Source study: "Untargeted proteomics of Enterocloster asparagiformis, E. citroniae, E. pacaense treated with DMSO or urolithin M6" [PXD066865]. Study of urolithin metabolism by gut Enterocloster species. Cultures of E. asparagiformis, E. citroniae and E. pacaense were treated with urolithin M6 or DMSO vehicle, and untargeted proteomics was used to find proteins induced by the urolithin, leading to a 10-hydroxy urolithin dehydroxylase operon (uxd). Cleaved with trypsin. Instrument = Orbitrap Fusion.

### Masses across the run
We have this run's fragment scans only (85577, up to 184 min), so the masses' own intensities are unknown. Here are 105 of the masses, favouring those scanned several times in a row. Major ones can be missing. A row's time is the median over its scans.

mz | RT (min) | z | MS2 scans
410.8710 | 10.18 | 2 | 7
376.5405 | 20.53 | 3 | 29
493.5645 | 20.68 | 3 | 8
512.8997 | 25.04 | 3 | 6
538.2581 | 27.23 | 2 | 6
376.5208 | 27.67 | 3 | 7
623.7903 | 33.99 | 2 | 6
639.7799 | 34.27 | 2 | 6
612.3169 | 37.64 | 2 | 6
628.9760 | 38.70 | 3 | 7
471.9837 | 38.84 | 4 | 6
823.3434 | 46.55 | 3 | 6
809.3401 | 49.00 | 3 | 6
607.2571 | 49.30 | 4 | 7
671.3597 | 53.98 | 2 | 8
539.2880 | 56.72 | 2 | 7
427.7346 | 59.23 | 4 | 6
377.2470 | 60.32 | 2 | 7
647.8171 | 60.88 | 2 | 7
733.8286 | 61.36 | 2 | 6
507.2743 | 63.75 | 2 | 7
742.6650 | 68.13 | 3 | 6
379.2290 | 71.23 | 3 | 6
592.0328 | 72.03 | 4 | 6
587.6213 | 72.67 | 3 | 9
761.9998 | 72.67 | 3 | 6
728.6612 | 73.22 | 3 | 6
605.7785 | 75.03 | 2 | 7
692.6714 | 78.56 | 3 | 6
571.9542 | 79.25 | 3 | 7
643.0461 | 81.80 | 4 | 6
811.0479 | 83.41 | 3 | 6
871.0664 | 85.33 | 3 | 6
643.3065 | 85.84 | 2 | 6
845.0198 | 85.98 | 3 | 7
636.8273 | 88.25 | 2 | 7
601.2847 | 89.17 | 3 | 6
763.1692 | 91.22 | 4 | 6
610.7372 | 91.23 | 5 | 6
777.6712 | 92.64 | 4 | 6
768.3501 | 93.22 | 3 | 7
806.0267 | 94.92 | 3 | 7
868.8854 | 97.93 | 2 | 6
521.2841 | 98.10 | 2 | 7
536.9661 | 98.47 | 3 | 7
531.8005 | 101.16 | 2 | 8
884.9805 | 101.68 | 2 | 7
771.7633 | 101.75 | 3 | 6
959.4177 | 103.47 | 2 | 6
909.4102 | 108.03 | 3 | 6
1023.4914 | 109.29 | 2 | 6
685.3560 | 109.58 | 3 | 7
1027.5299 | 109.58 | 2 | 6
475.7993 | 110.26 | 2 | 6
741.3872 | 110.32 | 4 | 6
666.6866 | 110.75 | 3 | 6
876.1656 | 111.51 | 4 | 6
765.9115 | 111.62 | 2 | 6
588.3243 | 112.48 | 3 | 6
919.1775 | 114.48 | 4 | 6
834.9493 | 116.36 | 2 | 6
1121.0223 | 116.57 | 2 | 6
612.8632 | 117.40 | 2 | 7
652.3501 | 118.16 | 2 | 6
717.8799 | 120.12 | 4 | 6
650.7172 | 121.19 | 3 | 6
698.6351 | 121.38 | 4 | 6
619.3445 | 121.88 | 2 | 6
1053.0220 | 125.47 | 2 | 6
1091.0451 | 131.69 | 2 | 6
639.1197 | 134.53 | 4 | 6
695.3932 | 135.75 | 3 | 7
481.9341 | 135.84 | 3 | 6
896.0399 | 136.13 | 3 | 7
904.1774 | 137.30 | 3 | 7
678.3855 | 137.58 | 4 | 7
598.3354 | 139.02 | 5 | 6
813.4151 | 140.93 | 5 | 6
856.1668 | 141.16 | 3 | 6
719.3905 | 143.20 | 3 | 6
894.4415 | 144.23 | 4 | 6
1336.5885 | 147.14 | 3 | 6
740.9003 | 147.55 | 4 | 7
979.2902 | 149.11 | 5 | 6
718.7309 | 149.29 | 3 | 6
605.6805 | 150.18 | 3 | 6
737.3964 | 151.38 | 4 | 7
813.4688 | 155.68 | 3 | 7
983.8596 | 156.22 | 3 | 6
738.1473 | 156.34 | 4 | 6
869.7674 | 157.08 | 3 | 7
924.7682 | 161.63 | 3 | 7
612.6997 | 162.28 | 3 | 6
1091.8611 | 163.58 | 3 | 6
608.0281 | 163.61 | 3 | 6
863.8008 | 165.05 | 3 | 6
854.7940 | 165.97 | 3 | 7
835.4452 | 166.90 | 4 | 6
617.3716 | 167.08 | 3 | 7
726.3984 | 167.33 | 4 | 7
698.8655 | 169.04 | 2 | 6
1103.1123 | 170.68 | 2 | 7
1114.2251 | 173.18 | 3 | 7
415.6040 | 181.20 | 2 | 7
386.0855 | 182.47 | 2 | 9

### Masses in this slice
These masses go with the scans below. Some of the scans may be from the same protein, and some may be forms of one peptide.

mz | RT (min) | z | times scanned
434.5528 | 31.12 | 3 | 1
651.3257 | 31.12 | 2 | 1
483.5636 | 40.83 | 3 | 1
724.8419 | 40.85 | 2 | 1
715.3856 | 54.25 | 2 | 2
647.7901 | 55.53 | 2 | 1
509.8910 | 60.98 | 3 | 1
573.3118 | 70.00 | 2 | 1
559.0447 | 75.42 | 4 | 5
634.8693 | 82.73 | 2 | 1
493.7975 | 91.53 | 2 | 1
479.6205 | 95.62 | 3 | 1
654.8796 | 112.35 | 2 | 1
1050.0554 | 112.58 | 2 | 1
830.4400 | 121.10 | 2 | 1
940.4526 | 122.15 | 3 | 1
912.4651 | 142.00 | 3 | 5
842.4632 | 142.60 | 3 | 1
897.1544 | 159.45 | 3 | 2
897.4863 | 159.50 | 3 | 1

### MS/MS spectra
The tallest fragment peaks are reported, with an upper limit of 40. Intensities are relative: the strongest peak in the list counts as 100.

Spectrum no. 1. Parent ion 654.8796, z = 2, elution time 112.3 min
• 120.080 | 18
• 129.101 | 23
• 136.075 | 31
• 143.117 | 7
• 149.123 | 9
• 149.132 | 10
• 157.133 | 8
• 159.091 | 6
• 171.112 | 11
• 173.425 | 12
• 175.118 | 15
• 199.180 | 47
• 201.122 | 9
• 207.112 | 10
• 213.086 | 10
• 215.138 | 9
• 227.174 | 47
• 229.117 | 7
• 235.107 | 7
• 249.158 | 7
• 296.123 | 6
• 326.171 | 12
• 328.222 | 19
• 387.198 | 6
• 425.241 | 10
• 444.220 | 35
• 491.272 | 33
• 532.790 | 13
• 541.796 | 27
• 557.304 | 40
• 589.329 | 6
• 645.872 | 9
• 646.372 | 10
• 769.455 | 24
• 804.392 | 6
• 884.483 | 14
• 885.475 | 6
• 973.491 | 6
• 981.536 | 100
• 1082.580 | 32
Leading candidate: LLTPDLVLGPDR
Reliability: firm
Source protein: Putative ribonuclease Z (CLOSTASPAR_00916, C0CVB3, [Clostridium] asparagiforme)
Interpreted peaks: {"y9": 981.536, "a2": 199.180, "b2": 227.174, "y5": 557.304, "y4": 444.220, "y9^2": 491.272, "y10": 1082.580, "y10^2": 541.796, "y7": 769.455, "b3": 328.222, "y1": 175.118, "y8": 884.483, "y10-18^2": 532.790, "internal-PDL": 326.171, "internal-LG": 171.112, "prec-17^2": 646.372, "internal-PDLV": 425.241, "internal-PD": 213.086, "internal-LT": 215.138, "prec-18^2": 645.872, "internal-DL-28": 201.122, "internal-LG-28": 143.117, "internal-DL": 229.117, "y3": 387.198, "y11-18^2": 589.329}

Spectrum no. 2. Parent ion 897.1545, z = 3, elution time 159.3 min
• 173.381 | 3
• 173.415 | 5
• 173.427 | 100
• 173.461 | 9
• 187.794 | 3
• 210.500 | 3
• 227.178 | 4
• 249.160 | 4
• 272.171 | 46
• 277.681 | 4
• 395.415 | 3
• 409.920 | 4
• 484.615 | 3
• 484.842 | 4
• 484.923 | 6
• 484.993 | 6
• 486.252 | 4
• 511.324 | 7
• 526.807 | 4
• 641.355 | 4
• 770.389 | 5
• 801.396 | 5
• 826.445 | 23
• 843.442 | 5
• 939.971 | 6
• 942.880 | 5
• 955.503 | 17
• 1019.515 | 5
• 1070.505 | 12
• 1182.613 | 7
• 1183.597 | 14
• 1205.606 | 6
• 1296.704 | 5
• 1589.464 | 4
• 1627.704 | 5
Leading candidate: VAIAGVLAMEPEVLILDEPTAGLDPR
Reliability: good
Source protein: Energy-coupling factor transporter ATP-binding protein EcfA2 (ABID13_002247, A0A3E2V9Q3, Enterocloster citroniae)
Interpreted peaks: {"y2": 272.171, "y8": 826.445, "y9": 955.503, "y11": 1183.597, "y10": 1070.505, "b6": 511.324, "y12": 1296.704}

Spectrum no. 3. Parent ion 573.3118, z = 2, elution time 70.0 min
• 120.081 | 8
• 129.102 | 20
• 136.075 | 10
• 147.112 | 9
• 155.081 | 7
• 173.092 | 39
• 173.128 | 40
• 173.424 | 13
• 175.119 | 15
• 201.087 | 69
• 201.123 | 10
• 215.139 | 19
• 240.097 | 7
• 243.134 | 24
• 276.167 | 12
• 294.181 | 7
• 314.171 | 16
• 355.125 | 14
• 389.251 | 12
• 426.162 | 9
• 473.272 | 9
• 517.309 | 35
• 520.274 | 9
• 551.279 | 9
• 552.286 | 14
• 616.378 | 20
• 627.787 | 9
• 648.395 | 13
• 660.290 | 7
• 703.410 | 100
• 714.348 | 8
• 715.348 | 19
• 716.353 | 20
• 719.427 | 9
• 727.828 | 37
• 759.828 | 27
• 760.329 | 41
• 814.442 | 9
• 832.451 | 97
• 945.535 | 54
Leading candidate: AEIESVQLTR
Reliability: firm
Source protein: Phenylacetate-coenzyme A ligase (ABID13_003272, A0A3E2VBJ9, Enterocloster citroniae)
Interpreted peaks: {"y6": 703.410, "y7": 832.451, "b2": 201.087, "y8": 945.535, "a2": 173.092, "y4": 517.309, "internal-EI": 243.134, "y5": 616.378, "internal-LT": 215.139, "b3": 314.171, "y1": 175.119, "y2": 276.167, "y3": 389.251, "y7-18": 814.442, "y8^2": 473.272}

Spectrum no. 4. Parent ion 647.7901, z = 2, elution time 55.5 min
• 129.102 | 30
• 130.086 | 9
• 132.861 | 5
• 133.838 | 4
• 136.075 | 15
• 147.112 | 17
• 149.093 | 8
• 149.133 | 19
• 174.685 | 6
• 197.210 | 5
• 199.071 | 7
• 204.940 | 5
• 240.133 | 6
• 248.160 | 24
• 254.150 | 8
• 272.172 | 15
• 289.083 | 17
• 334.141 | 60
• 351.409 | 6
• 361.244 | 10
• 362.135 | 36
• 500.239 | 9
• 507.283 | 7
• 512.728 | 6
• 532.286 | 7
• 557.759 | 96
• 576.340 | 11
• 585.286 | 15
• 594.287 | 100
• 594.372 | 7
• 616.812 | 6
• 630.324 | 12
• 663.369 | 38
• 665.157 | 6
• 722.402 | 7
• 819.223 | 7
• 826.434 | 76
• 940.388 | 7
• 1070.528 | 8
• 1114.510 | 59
Leading candidate: none found

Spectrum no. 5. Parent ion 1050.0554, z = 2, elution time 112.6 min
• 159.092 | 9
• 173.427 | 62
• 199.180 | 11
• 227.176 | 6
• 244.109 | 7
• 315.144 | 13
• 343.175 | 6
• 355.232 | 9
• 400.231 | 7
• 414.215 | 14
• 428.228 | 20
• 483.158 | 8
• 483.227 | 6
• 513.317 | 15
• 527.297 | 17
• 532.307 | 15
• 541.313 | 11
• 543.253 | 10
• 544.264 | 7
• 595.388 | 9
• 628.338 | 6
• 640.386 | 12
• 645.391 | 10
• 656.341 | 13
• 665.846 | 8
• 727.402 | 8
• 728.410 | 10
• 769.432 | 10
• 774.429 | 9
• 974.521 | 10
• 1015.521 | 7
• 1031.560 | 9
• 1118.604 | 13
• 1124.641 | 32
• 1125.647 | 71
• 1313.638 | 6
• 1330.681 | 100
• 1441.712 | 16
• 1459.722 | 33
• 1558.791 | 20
Leading candidate: IIAGWVEPDSGTVEIGQTVK
Reliability: firm
Source protein: ATP-binding cassette domain-containing protein (GPL26_28655, A0AA41FM41, Enterocloster citroniae)
Interpreted peaks: {"y13": 1330.681, "y14": 1459.722, "y15": 1558.791, "internal-IAGW": 428.228, "y14-18": 1441.712, "a5": 513.317, "y5": 532.307, "internal-AGWV": 414.215, "y11": 1118.604, "internal-AGW": 315.144, "b6": 640.386, "a2": 199.180, "b5": 541.313, "b7": 769.432, "y6": 645.391, "y7": 774.429, "b4": 355.232, "y10": 1031.560, "imm. W": 159.092, "y13^2": 665.846, "internal-GW": 244.109, "b2": 227.176, "y13-17": 1313.638, "internal-GWV": 343.175}

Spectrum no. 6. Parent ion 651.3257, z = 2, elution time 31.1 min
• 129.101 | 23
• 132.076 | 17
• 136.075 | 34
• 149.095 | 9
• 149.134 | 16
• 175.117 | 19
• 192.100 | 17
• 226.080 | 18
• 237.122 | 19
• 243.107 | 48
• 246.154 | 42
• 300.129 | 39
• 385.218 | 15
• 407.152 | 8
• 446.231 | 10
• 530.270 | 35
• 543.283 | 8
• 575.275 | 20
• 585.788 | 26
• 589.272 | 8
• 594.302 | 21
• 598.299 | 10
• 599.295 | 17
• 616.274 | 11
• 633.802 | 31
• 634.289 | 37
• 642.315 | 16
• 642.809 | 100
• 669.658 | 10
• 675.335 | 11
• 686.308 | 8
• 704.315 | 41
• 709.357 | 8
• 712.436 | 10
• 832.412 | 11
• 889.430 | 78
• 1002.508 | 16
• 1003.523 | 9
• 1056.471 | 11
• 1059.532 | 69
Leading candidate: NQGLGKEEAEAR
Reliability: firm
Source protein: Energy-coupling factor transporter ATP-binding protein EcfA2 (ABID13_002247, A0A3E2V9Q3, Enterocloster citroniae)
Interpreted peaks: {"prec-17^2": 642.809, "y8": 889.430, "y10": 1059.532, "b2": 243.107, "y2": 246.154, "y6": 704.315, "b3": 300.129, "y10^2": 530.270, "y11-17^2": 585.788, "y11^2": 594.302, "y5": 575.275, "y1": 175.117, "b2-17": 226.080, "y9": 1002.508, "prec-18^2": 642.315, "y7": 832.412, "y4": 446.231, "b7-18": 709.357, "y6-18": 686.308}

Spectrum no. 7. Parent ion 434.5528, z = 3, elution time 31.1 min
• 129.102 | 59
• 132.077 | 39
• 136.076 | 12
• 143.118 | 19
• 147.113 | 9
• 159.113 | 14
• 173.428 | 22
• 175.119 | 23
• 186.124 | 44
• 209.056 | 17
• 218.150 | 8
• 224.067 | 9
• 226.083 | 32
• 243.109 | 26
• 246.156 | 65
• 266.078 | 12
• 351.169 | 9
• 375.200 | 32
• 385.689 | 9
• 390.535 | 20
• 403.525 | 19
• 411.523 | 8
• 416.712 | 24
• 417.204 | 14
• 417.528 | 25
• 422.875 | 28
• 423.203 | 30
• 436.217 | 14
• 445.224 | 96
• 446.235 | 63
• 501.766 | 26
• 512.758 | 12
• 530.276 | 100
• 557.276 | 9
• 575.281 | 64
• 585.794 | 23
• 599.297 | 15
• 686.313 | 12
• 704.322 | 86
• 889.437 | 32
The same neutral mass as scan 6, at another charge and at about the same time. Recurring here: that scan's b2, y1, y2, y4, y5, y6, y8 and y10^2.
Leading candidate: NQGLGKEEAEAR
Reliability: firm
Source protein: Energy-coupling factor transporter ATP-binding protein EcfA2 (ABID13_002247, A0A3E2V9Q3, Enterocloster citroniae)
Interpreted peaks: {"y10^2": 530.276, "y8^2": 445.224, "y6": 704.322, "y2": 246.156, "y5": 575.281, "y4": 446.235, "internal-GK": 186.124, "y3": 375.200, "y8": 889.437, "b2-17": 226.083, "y9^2": 501.766, "b2": 243.109, "y7^2": 416.712, "y11-17^2": 585.794, "y1": 175.119, "y8-18^2": 436.217, "y6-18": 686.313}

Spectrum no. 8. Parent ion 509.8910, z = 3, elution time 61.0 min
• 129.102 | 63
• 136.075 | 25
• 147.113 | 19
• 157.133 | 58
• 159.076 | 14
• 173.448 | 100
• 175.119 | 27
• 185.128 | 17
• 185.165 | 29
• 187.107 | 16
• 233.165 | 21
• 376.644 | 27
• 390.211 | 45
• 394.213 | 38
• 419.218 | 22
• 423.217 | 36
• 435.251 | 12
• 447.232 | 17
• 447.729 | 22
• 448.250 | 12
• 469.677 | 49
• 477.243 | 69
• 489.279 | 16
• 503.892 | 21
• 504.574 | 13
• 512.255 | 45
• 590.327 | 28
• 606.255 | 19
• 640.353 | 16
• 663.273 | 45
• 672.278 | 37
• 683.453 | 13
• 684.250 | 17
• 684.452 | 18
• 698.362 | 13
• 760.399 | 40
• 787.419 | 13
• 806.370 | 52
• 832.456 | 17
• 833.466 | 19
Leading candidate: no confident match

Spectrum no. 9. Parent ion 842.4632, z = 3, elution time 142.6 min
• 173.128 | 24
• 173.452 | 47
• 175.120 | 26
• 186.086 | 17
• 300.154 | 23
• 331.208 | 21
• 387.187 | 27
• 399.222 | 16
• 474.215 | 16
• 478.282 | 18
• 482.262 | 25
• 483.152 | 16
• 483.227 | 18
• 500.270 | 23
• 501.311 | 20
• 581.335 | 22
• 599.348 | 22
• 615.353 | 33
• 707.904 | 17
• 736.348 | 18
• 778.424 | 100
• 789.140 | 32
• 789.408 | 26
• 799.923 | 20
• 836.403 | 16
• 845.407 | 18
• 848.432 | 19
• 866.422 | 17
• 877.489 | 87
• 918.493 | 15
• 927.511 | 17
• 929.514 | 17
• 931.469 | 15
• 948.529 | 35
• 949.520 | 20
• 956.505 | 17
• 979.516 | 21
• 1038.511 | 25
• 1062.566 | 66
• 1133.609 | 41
Leading candidate: SIGEIVINTPSPAIANAVYNAVGVR
Reliability: firm
Source protein: Molybdopterin-dependent oxidoreductase (GPL26_16710, A0A3E2VB27, Enterocloster citroniae)
Interpreted peaks: {"y7": 778.424, "y8": 877.489, "y10": 1062.566, "y11": 1133.609, "y9": 948.529, "y6": 615.353, "b4": 387.187, "y1": 175.120, "b5-18": 482.262, "a2": 173.128, "internal-IGE": 300.154, "b5": 500.270, "b6": 599.348, "b6-18": 581.335, "y3": 331.208, "y5": 501.311, "y16^2": 799.923, "internal-AN": 186.086, "b9": 927.511, "y14^2": 707.904, "internal-GEIV": 399.222}

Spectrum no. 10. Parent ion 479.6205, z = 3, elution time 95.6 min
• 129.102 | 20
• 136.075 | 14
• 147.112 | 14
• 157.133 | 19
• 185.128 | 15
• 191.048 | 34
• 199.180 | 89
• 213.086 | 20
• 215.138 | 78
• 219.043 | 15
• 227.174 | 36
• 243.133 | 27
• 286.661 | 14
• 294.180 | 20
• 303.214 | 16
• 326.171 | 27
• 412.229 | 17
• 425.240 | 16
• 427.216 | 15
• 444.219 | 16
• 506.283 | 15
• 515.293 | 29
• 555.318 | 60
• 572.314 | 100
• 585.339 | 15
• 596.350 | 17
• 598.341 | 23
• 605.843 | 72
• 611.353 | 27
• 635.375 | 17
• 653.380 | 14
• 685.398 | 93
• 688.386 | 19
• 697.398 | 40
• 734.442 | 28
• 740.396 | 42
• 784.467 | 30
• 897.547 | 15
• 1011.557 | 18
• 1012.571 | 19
Compared with scan 1, this peptide measures about 128.10 Da heavier. The peaks in common include that scan's b2. Shifted by that mass: scan 1's y1 to 303.214 (y2 here), y3 to 515.293 (y4 here), y4 to 572.314 (y5 here), y5 to 685.398 (y6 here), y7 to 897.547 (y8 here).
Leading candidate: LLTPDLVLGPDRK
Reliability: firm
Source protein: Putative ribonuclease Z (CLOSTASPAR_00916, C0CVB3, [Clostridium] asparagiforme)
Interpreted peaks: {"y5": 572.314, "y6": 685.398, "a2": 199.180, "internal-LT": 215.138, "y11^2": 605.843, "y10^2": 555.318, "b2": 227.174, "y7": 784.467, "y4": 515.293, "b7-18": 734.442, "internal-PDL": 326.171, "internal-PD": 213.086, "y1-18": 129.102, "y9": 1012.571, "b6-18": 635.375, "y2": 303.214, "internal-PDLV": 425.240, "y8": 897.547, "internal-LTPD": 427.216, "y1": 147.112, "b6": 653.380, "y5^2": 286.661}

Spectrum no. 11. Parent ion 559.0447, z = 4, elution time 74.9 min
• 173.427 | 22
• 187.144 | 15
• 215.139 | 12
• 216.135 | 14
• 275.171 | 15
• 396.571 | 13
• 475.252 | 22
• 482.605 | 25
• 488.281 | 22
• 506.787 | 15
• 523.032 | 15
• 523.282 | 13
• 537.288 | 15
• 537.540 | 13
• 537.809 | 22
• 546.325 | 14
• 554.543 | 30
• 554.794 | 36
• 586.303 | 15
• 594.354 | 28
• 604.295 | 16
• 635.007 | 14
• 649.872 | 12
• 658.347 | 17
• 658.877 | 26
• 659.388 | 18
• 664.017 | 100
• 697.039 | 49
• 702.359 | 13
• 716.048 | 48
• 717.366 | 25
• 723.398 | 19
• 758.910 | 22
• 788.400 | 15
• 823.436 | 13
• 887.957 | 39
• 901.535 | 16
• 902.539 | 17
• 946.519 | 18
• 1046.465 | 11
Leading candidate: no confident match

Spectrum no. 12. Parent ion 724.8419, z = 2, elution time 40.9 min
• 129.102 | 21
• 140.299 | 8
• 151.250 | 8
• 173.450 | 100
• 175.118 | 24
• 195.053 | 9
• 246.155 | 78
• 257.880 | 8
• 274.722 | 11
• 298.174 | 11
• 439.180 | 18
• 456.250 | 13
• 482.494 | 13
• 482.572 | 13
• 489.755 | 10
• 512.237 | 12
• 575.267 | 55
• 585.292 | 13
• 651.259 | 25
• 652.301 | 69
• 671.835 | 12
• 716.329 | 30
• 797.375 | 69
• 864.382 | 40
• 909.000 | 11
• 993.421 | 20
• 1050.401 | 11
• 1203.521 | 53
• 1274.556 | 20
Leading candidate: IADREPDNYEAR
Reliability: firm
Source protein: Alcohol dehydrogenase YqhD (Iron-dependent ADH family) (ABID13_003162, A0AA41K5U5, Enterocloster citroniae)
Interpreted peaks: {"y2": 246.155, "b7": 797.375, "y5": 652.301, "y9^2": 575.267, "b10": 1203.521, "y7": 864.382, "prec-17^2": 716.329, "y1": 175.118, "b11": 1274.556, "y8": 993.421, "b4": 456.250, "b5": 585.292}

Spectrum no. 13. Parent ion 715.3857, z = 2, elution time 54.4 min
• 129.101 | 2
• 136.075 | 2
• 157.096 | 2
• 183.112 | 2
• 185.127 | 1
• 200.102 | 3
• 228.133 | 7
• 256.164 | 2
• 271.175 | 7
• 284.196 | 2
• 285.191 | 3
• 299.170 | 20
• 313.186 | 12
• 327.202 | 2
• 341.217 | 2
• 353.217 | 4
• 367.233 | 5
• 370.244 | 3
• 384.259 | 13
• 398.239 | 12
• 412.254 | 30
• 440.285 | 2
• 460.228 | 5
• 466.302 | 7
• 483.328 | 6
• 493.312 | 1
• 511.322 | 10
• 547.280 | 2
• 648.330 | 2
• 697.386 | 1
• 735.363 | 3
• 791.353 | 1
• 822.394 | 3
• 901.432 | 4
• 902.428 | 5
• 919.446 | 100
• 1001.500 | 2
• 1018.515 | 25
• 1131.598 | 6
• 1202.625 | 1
Leading candidate: VGAAIVPSSTGNTQK
Reliability: firm
Source protein: Phenylacetate-coenzyme A ligase (ABID13_003272, A0A3E2VBJ9, Enterocloster citroniae)
Interpreted peaks: {"y9": 919.446, "b5": 412.254, "y10": 1018.515, "b4": 299.170, "a5": 384.259, "internal-GAAI": 313.186, "b6": 511.322, "b3": 228.133, "a4": 271.175, "y11": 1131.598, "a6": 483.328, "y9^2": 460.228, "y9-17": 902.428, "y9-18": 901.432, "internal-GAA": 200.102, "y8": 822.394, "y7": 735.363, "internal-AAI": 256.164, "b2": 157.096, "y6": 648.330, "a2": 129.101, "y5": 547.280, "y10-17": 1001.500, "internal-AIV": 284.196, "b6-18": 493.312, "y12": 1202.625, "internal-AI": 185.127}

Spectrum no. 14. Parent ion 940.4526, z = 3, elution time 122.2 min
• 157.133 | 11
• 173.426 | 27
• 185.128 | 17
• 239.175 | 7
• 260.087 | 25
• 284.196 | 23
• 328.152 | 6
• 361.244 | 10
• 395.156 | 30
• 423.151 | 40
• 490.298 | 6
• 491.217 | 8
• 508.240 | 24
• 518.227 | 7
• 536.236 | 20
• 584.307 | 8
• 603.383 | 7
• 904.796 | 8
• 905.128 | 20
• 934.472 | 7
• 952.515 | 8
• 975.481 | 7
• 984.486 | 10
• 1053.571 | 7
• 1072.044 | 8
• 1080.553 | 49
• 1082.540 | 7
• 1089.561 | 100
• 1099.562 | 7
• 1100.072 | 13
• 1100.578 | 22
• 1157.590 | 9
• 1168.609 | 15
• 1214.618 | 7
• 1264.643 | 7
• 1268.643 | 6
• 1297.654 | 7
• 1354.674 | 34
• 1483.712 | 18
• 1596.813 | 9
Leading candidate: not identified
Part of the spectrum fits: LAVLEGEDISDTYITLK (2+), giving b2 185.128, b3 284.196, y3 361.244, y10 1168.609, y11 1297.654, y12 1354.674, y13 1483.712

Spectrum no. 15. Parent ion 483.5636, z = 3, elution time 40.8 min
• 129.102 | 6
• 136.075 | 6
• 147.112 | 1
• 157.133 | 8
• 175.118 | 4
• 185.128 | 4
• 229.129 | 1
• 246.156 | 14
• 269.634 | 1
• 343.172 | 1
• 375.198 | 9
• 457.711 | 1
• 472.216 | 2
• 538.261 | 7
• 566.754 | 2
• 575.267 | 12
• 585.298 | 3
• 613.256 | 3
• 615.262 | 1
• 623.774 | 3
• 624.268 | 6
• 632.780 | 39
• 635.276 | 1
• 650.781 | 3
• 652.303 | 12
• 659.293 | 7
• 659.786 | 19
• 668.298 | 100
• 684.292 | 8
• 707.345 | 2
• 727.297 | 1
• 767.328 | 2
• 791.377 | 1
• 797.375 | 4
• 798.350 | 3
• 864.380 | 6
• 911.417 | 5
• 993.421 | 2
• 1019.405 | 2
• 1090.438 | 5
Same neutral mass as scan 12, at another charge and at about the same time. Recurring here: scan 12's b5, b7, y1, y2, y5, y7, y8 and y9^2.
Leading candidate: IADREPDNYEAR
Reliability: firm
Source protein: Alcohol dehydrogenase YqhD (Iron-dependent ADH family) (ABID13_003162, A0AA41K5U5, Enterocloster citroniae)
Interpreted peaks: {"y11^2": 668.298, "y10^2": 632.780, "y11-17^2": 659.786, "y2": 246.156, "y5": 652.303, "y9^2": 575.267, "y3": 375.198, "a2": 157.133, "y4": 538.261, "y11-18^2": 659.293, "y10-17^2": 624.268, "imm. Y": 136.075, "y7": 864.380, "b8": 911.417, "b7": 797.375, "y1": 175.118, "b2": 185.128, "b5": 585.298, "y10-18^2": 623.774, "internal-ADRE": 472.216, "y9-17^2": 566.754, "y6": 767.328, "y8": 993.421, "y2-17": 229.129, "y5-17": 635.276, "internal-ADR": 343.172, "y4^2": 269.634}

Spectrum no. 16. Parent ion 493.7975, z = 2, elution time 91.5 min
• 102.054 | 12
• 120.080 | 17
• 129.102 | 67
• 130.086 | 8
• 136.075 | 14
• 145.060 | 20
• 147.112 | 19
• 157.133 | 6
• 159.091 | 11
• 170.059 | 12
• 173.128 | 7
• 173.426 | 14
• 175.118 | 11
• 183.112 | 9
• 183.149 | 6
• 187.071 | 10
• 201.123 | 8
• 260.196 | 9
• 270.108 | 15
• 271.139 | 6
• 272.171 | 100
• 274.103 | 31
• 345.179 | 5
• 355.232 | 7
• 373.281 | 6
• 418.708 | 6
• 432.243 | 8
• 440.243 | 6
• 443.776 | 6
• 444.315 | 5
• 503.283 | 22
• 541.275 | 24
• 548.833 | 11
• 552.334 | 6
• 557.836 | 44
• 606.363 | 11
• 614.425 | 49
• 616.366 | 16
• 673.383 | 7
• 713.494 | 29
Leading candidate: SGEVGLAILK
Reliability: firm
Source protein: Imidazole glycerol phosphate synthase subunit HisH (hisH, C0D5A3, [Clostridium] asparagiforme)
Interpreted peaks: {"y1-18": 129.102, "y6": 614.425, "b3": 274.103, "y7": 713.494, "b2": 145.060, "y1": 147.112, "imm. E": 102.054, "y2": 260.196, "y1-17": 130.086, "internal-GLAI": 355.232, "y3": 373.281, "y4": 444.315}

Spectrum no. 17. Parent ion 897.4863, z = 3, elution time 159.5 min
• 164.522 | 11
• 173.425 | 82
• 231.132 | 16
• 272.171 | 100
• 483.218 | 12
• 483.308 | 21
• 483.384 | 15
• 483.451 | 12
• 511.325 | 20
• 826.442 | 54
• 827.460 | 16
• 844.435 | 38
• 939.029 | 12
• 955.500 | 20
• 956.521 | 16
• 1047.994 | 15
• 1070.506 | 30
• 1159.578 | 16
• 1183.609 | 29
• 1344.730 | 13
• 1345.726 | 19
Leading candidate: VAIAGVLAMEPEVLILDEPTAGLDPR via the M+1 peak
Reliability: tentative
Source protein: Energy-coupling factor transporter ATP-binding protein EcfA2 (ABID13_002247, A0A3E2V9Q3, Enterocloster citroniae), if the peptide is right
Interpreted peaks: {"y2": 272.171, "y8": 826.442, "y10": 1070.506, "y11": 1183.609, "b6": 511.325, "y9": 955.500}

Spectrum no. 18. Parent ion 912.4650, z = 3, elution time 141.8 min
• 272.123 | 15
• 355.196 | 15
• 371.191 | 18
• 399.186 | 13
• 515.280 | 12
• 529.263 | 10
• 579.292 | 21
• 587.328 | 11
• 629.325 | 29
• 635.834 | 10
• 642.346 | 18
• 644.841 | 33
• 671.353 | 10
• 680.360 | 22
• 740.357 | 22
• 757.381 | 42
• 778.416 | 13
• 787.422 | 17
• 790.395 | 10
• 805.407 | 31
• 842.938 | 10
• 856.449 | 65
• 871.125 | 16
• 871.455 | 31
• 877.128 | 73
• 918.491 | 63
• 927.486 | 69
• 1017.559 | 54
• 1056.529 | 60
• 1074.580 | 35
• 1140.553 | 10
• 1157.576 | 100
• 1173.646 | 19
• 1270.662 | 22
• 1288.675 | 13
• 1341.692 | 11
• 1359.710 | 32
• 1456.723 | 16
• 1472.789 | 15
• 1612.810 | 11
Leading candidate: unknown

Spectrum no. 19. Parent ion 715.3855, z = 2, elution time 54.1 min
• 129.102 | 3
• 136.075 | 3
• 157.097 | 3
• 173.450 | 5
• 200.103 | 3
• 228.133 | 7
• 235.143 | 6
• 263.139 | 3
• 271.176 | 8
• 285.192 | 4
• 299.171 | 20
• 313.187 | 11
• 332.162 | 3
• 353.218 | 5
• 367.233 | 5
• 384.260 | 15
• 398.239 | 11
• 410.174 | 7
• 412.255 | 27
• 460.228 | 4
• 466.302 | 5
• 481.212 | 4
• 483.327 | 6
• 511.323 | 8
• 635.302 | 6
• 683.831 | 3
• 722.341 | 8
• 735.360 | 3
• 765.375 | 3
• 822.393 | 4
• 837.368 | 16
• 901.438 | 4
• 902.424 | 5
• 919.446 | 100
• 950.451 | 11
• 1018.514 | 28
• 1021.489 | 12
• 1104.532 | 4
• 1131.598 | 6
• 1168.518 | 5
The same precursor as scan 13 and at about the same time. Shared peaks include scan 13's b5, b6, y7, y8, y9, y9^2, y10 and y11.
Leading candidate: VGAAIVPSSTGNTQK
Reliability: firm
Source protein: Phenylacetate-coenzyme A ligase (ABID13_003272, A0A3E2VBJ9, Enterocloster citroniae)
Interpreted peaks: {"y9": 919.446, "y10": 1018.514, "b5": 412.255, "b4": 299.171, "a5": 384.260, "internal-GAAI": 313.187, "a4": 271.176, "b6": 511.323, "b3": 228.133, "a6": 483.327, "y11": 1131.598, "y9-17": 902.424, "y8": 822.393, "y9^2": 460.228, "y9-18": 901.438, "internal-GAA": 200.103, "a2": 129.102, "y7": 735.360, "b2": 157.097}
Looks chimeric with: YVM(+15.99)ALDSGTTSNR (2+), giving b2 263.139, b3 410.174, b4 481.212, y7 722.341, y8 837.368, y9 950.451, y10 1021.489, y11 1168.518

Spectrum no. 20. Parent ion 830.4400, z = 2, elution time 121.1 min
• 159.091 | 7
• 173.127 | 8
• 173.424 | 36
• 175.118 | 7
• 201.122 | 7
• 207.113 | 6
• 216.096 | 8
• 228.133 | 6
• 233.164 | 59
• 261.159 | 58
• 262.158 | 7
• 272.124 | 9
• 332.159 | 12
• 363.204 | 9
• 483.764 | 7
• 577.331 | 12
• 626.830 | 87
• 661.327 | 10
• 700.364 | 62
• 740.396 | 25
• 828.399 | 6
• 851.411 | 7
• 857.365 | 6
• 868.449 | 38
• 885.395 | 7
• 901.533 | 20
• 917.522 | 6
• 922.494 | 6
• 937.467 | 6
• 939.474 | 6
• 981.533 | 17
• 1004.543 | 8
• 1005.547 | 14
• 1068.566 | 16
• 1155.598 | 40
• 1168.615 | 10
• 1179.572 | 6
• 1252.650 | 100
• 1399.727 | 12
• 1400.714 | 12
Leading candidate: FLFPSSIQYTTISR
Reliability: firm
Source protein: ATP-binding cassette domain-containing protein (GPL26_28655, A0AA41FM41, Enterocloster citroniae)
Interpreted peaks: {"y11": 1252.650, "y11^2": 626.830, "y12^2": 700.364, "a2": 233.164, "b2": 261.159, "y10": 1155.598, "y7": 868.449, "y6": 740.396, "y8": 981.533, "y9": 1068.566, "y5": 577.331, "y12": 1399.727, "internal-FPS": 332.159, "b6-18": 661.327, "internal-PSS": 272.124, "internal-SI-28": 173.127, "y1": 175.118, "internal-SI": 201.122}

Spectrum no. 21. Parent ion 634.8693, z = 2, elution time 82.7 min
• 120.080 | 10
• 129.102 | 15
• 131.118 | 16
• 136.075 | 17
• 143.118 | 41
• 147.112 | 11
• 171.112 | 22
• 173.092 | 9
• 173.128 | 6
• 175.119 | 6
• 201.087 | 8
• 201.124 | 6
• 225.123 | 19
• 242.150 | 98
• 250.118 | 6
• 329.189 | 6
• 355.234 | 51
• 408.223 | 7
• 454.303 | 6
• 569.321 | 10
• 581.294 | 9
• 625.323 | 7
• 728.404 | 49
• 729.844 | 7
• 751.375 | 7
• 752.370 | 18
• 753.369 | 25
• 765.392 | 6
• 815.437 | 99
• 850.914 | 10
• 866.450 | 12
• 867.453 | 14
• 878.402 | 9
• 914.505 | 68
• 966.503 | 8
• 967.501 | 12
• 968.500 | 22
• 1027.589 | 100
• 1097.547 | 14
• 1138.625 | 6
Leading candidate: IQLVSPNTLQR
Reliability: firm
Source protein: Phenylacetate-coenzyme A ligase (ABID13_003272, A0A3E2VBJ9, Enterocloster citroniae)
Interpreted peaks: {"y9": 1027.589, "y7": 815.437, "b2": 242.150, "y8": 914.505, "b3": 355.234, "y6": 728.404, "b2-17": 225.123, "y10-18^2": 569.321, "y7^2": 408.223, "y1": 175.119, "b4": 454.303, "y10-17": 1138.625}

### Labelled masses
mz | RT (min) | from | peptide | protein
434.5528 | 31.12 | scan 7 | NQGLGKEEAEAR | Energy-coupling factor transporter ATP-binding protein EcfA2 (A0A3E2V9Q3)
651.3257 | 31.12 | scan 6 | NQGLGKEEAEAR | Energy-coupling factor transporter ATP-binding protein EcfA2 (A0A3E2V9Q3)
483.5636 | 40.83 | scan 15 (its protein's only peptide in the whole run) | IADREPDNYEAR | Alcohol dehydrogenase YqhD (Iron-dependent ADH family) (A0AA41K5U5) (rests on one peptide)
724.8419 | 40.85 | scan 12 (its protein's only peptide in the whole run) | IADREPDNYEAR | Alcohol dehydrogenase YqhD (Iron-dependent ADH family) (A0AA41K5U5) (rests on one peptide)
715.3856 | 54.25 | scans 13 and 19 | VGAAIVPSSTGNTQK | Phenylacetate-coenzyme A ligase (A0A3E2VBJ9)
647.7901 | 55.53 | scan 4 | unknown | -
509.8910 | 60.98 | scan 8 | unknown | -
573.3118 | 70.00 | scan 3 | AEIESVQLTR | Phenylacetate-coenzyme A ligase (A0A3E2VBJ9)
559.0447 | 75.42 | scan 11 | unknown | -
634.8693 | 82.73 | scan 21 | IQLVSPNTLQR | Phenylacetate-coenzyme A ligase (A0A3E2VBJ9)
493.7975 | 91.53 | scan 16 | SGEVGLAILK | hisH
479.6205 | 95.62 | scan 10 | LLTPDLVLGPDRK | Putative ribonuclease Z (C0CVB3)
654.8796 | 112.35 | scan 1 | LLTPDLVLGPDR | Putative ribonuclease Z (C0CVB3)
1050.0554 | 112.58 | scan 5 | IIAGWVEPDSGTVEIGQTVK | ATP-binding cassette domain-containing protein (A0AA41FM41)
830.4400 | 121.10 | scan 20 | FLFPSSIQYTTISR | ATP-binding cassette domain-containing protein (A0AA41FM41)
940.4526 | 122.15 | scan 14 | unknown | -
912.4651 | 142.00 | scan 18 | unknown | -
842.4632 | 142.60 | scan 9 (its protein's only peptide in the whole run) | SIGEIVINTPSPAIANAVYNAVGVR | Molybdopterin-dependent oxidoreductase (A0A3E2VB27) (rests on one peptide)
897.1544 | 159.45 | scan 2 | VAIAGVLAMEPEVLILDEPTAGLDPR | Energy-coupling factor transporter ATP-binding protein EcfA2 (A0A3E2V9Q3)
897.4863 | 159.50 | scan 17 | VAIAGVLAMEPEVLILDEPTAGLDPR via the M+1 peak (uncertain) | Energy-coupling factor transporter ATP-binding protein EcfA2 (A0A3E2V9Q3), if the peptide is right

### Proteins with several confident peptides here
- Scans 1 and 10: 2 peptides of Putative ribonuclease Z (CLOSTASPAR_00916, C0CVB3, [Clostridium] asparagiforme). These scans cover residues 185-197 of its 251 residues.
- Scans 2, 6 and 7: 2 peptides of Energy-coupling factor transporter ATP-binding protein EcfA2 (ABID13_002247, A0A3E2V9Q3, Enterocloster citroniae). These scans cover residues 111-122 and 152-177 of its 293 residues. Scan 17 may belong here too.
- Scans 3, 13, 19 and 21: 3 peptides of Phenylacetate-coenzyme A ligase (ABID13_003272, A0A3E2VBJ9, Enterocloster citroniae). These scans cover residues 12-21, 150-164 and 410-420 of its 438 residues.
- Scans 5 and 20: 2 peptides of ATP-binding cassette domain-containing protein (GPL26_28655, A0AA41FM41, Enterocloster citroniae). These scans cover residues 330-349 and 393-406 of its 616 residues.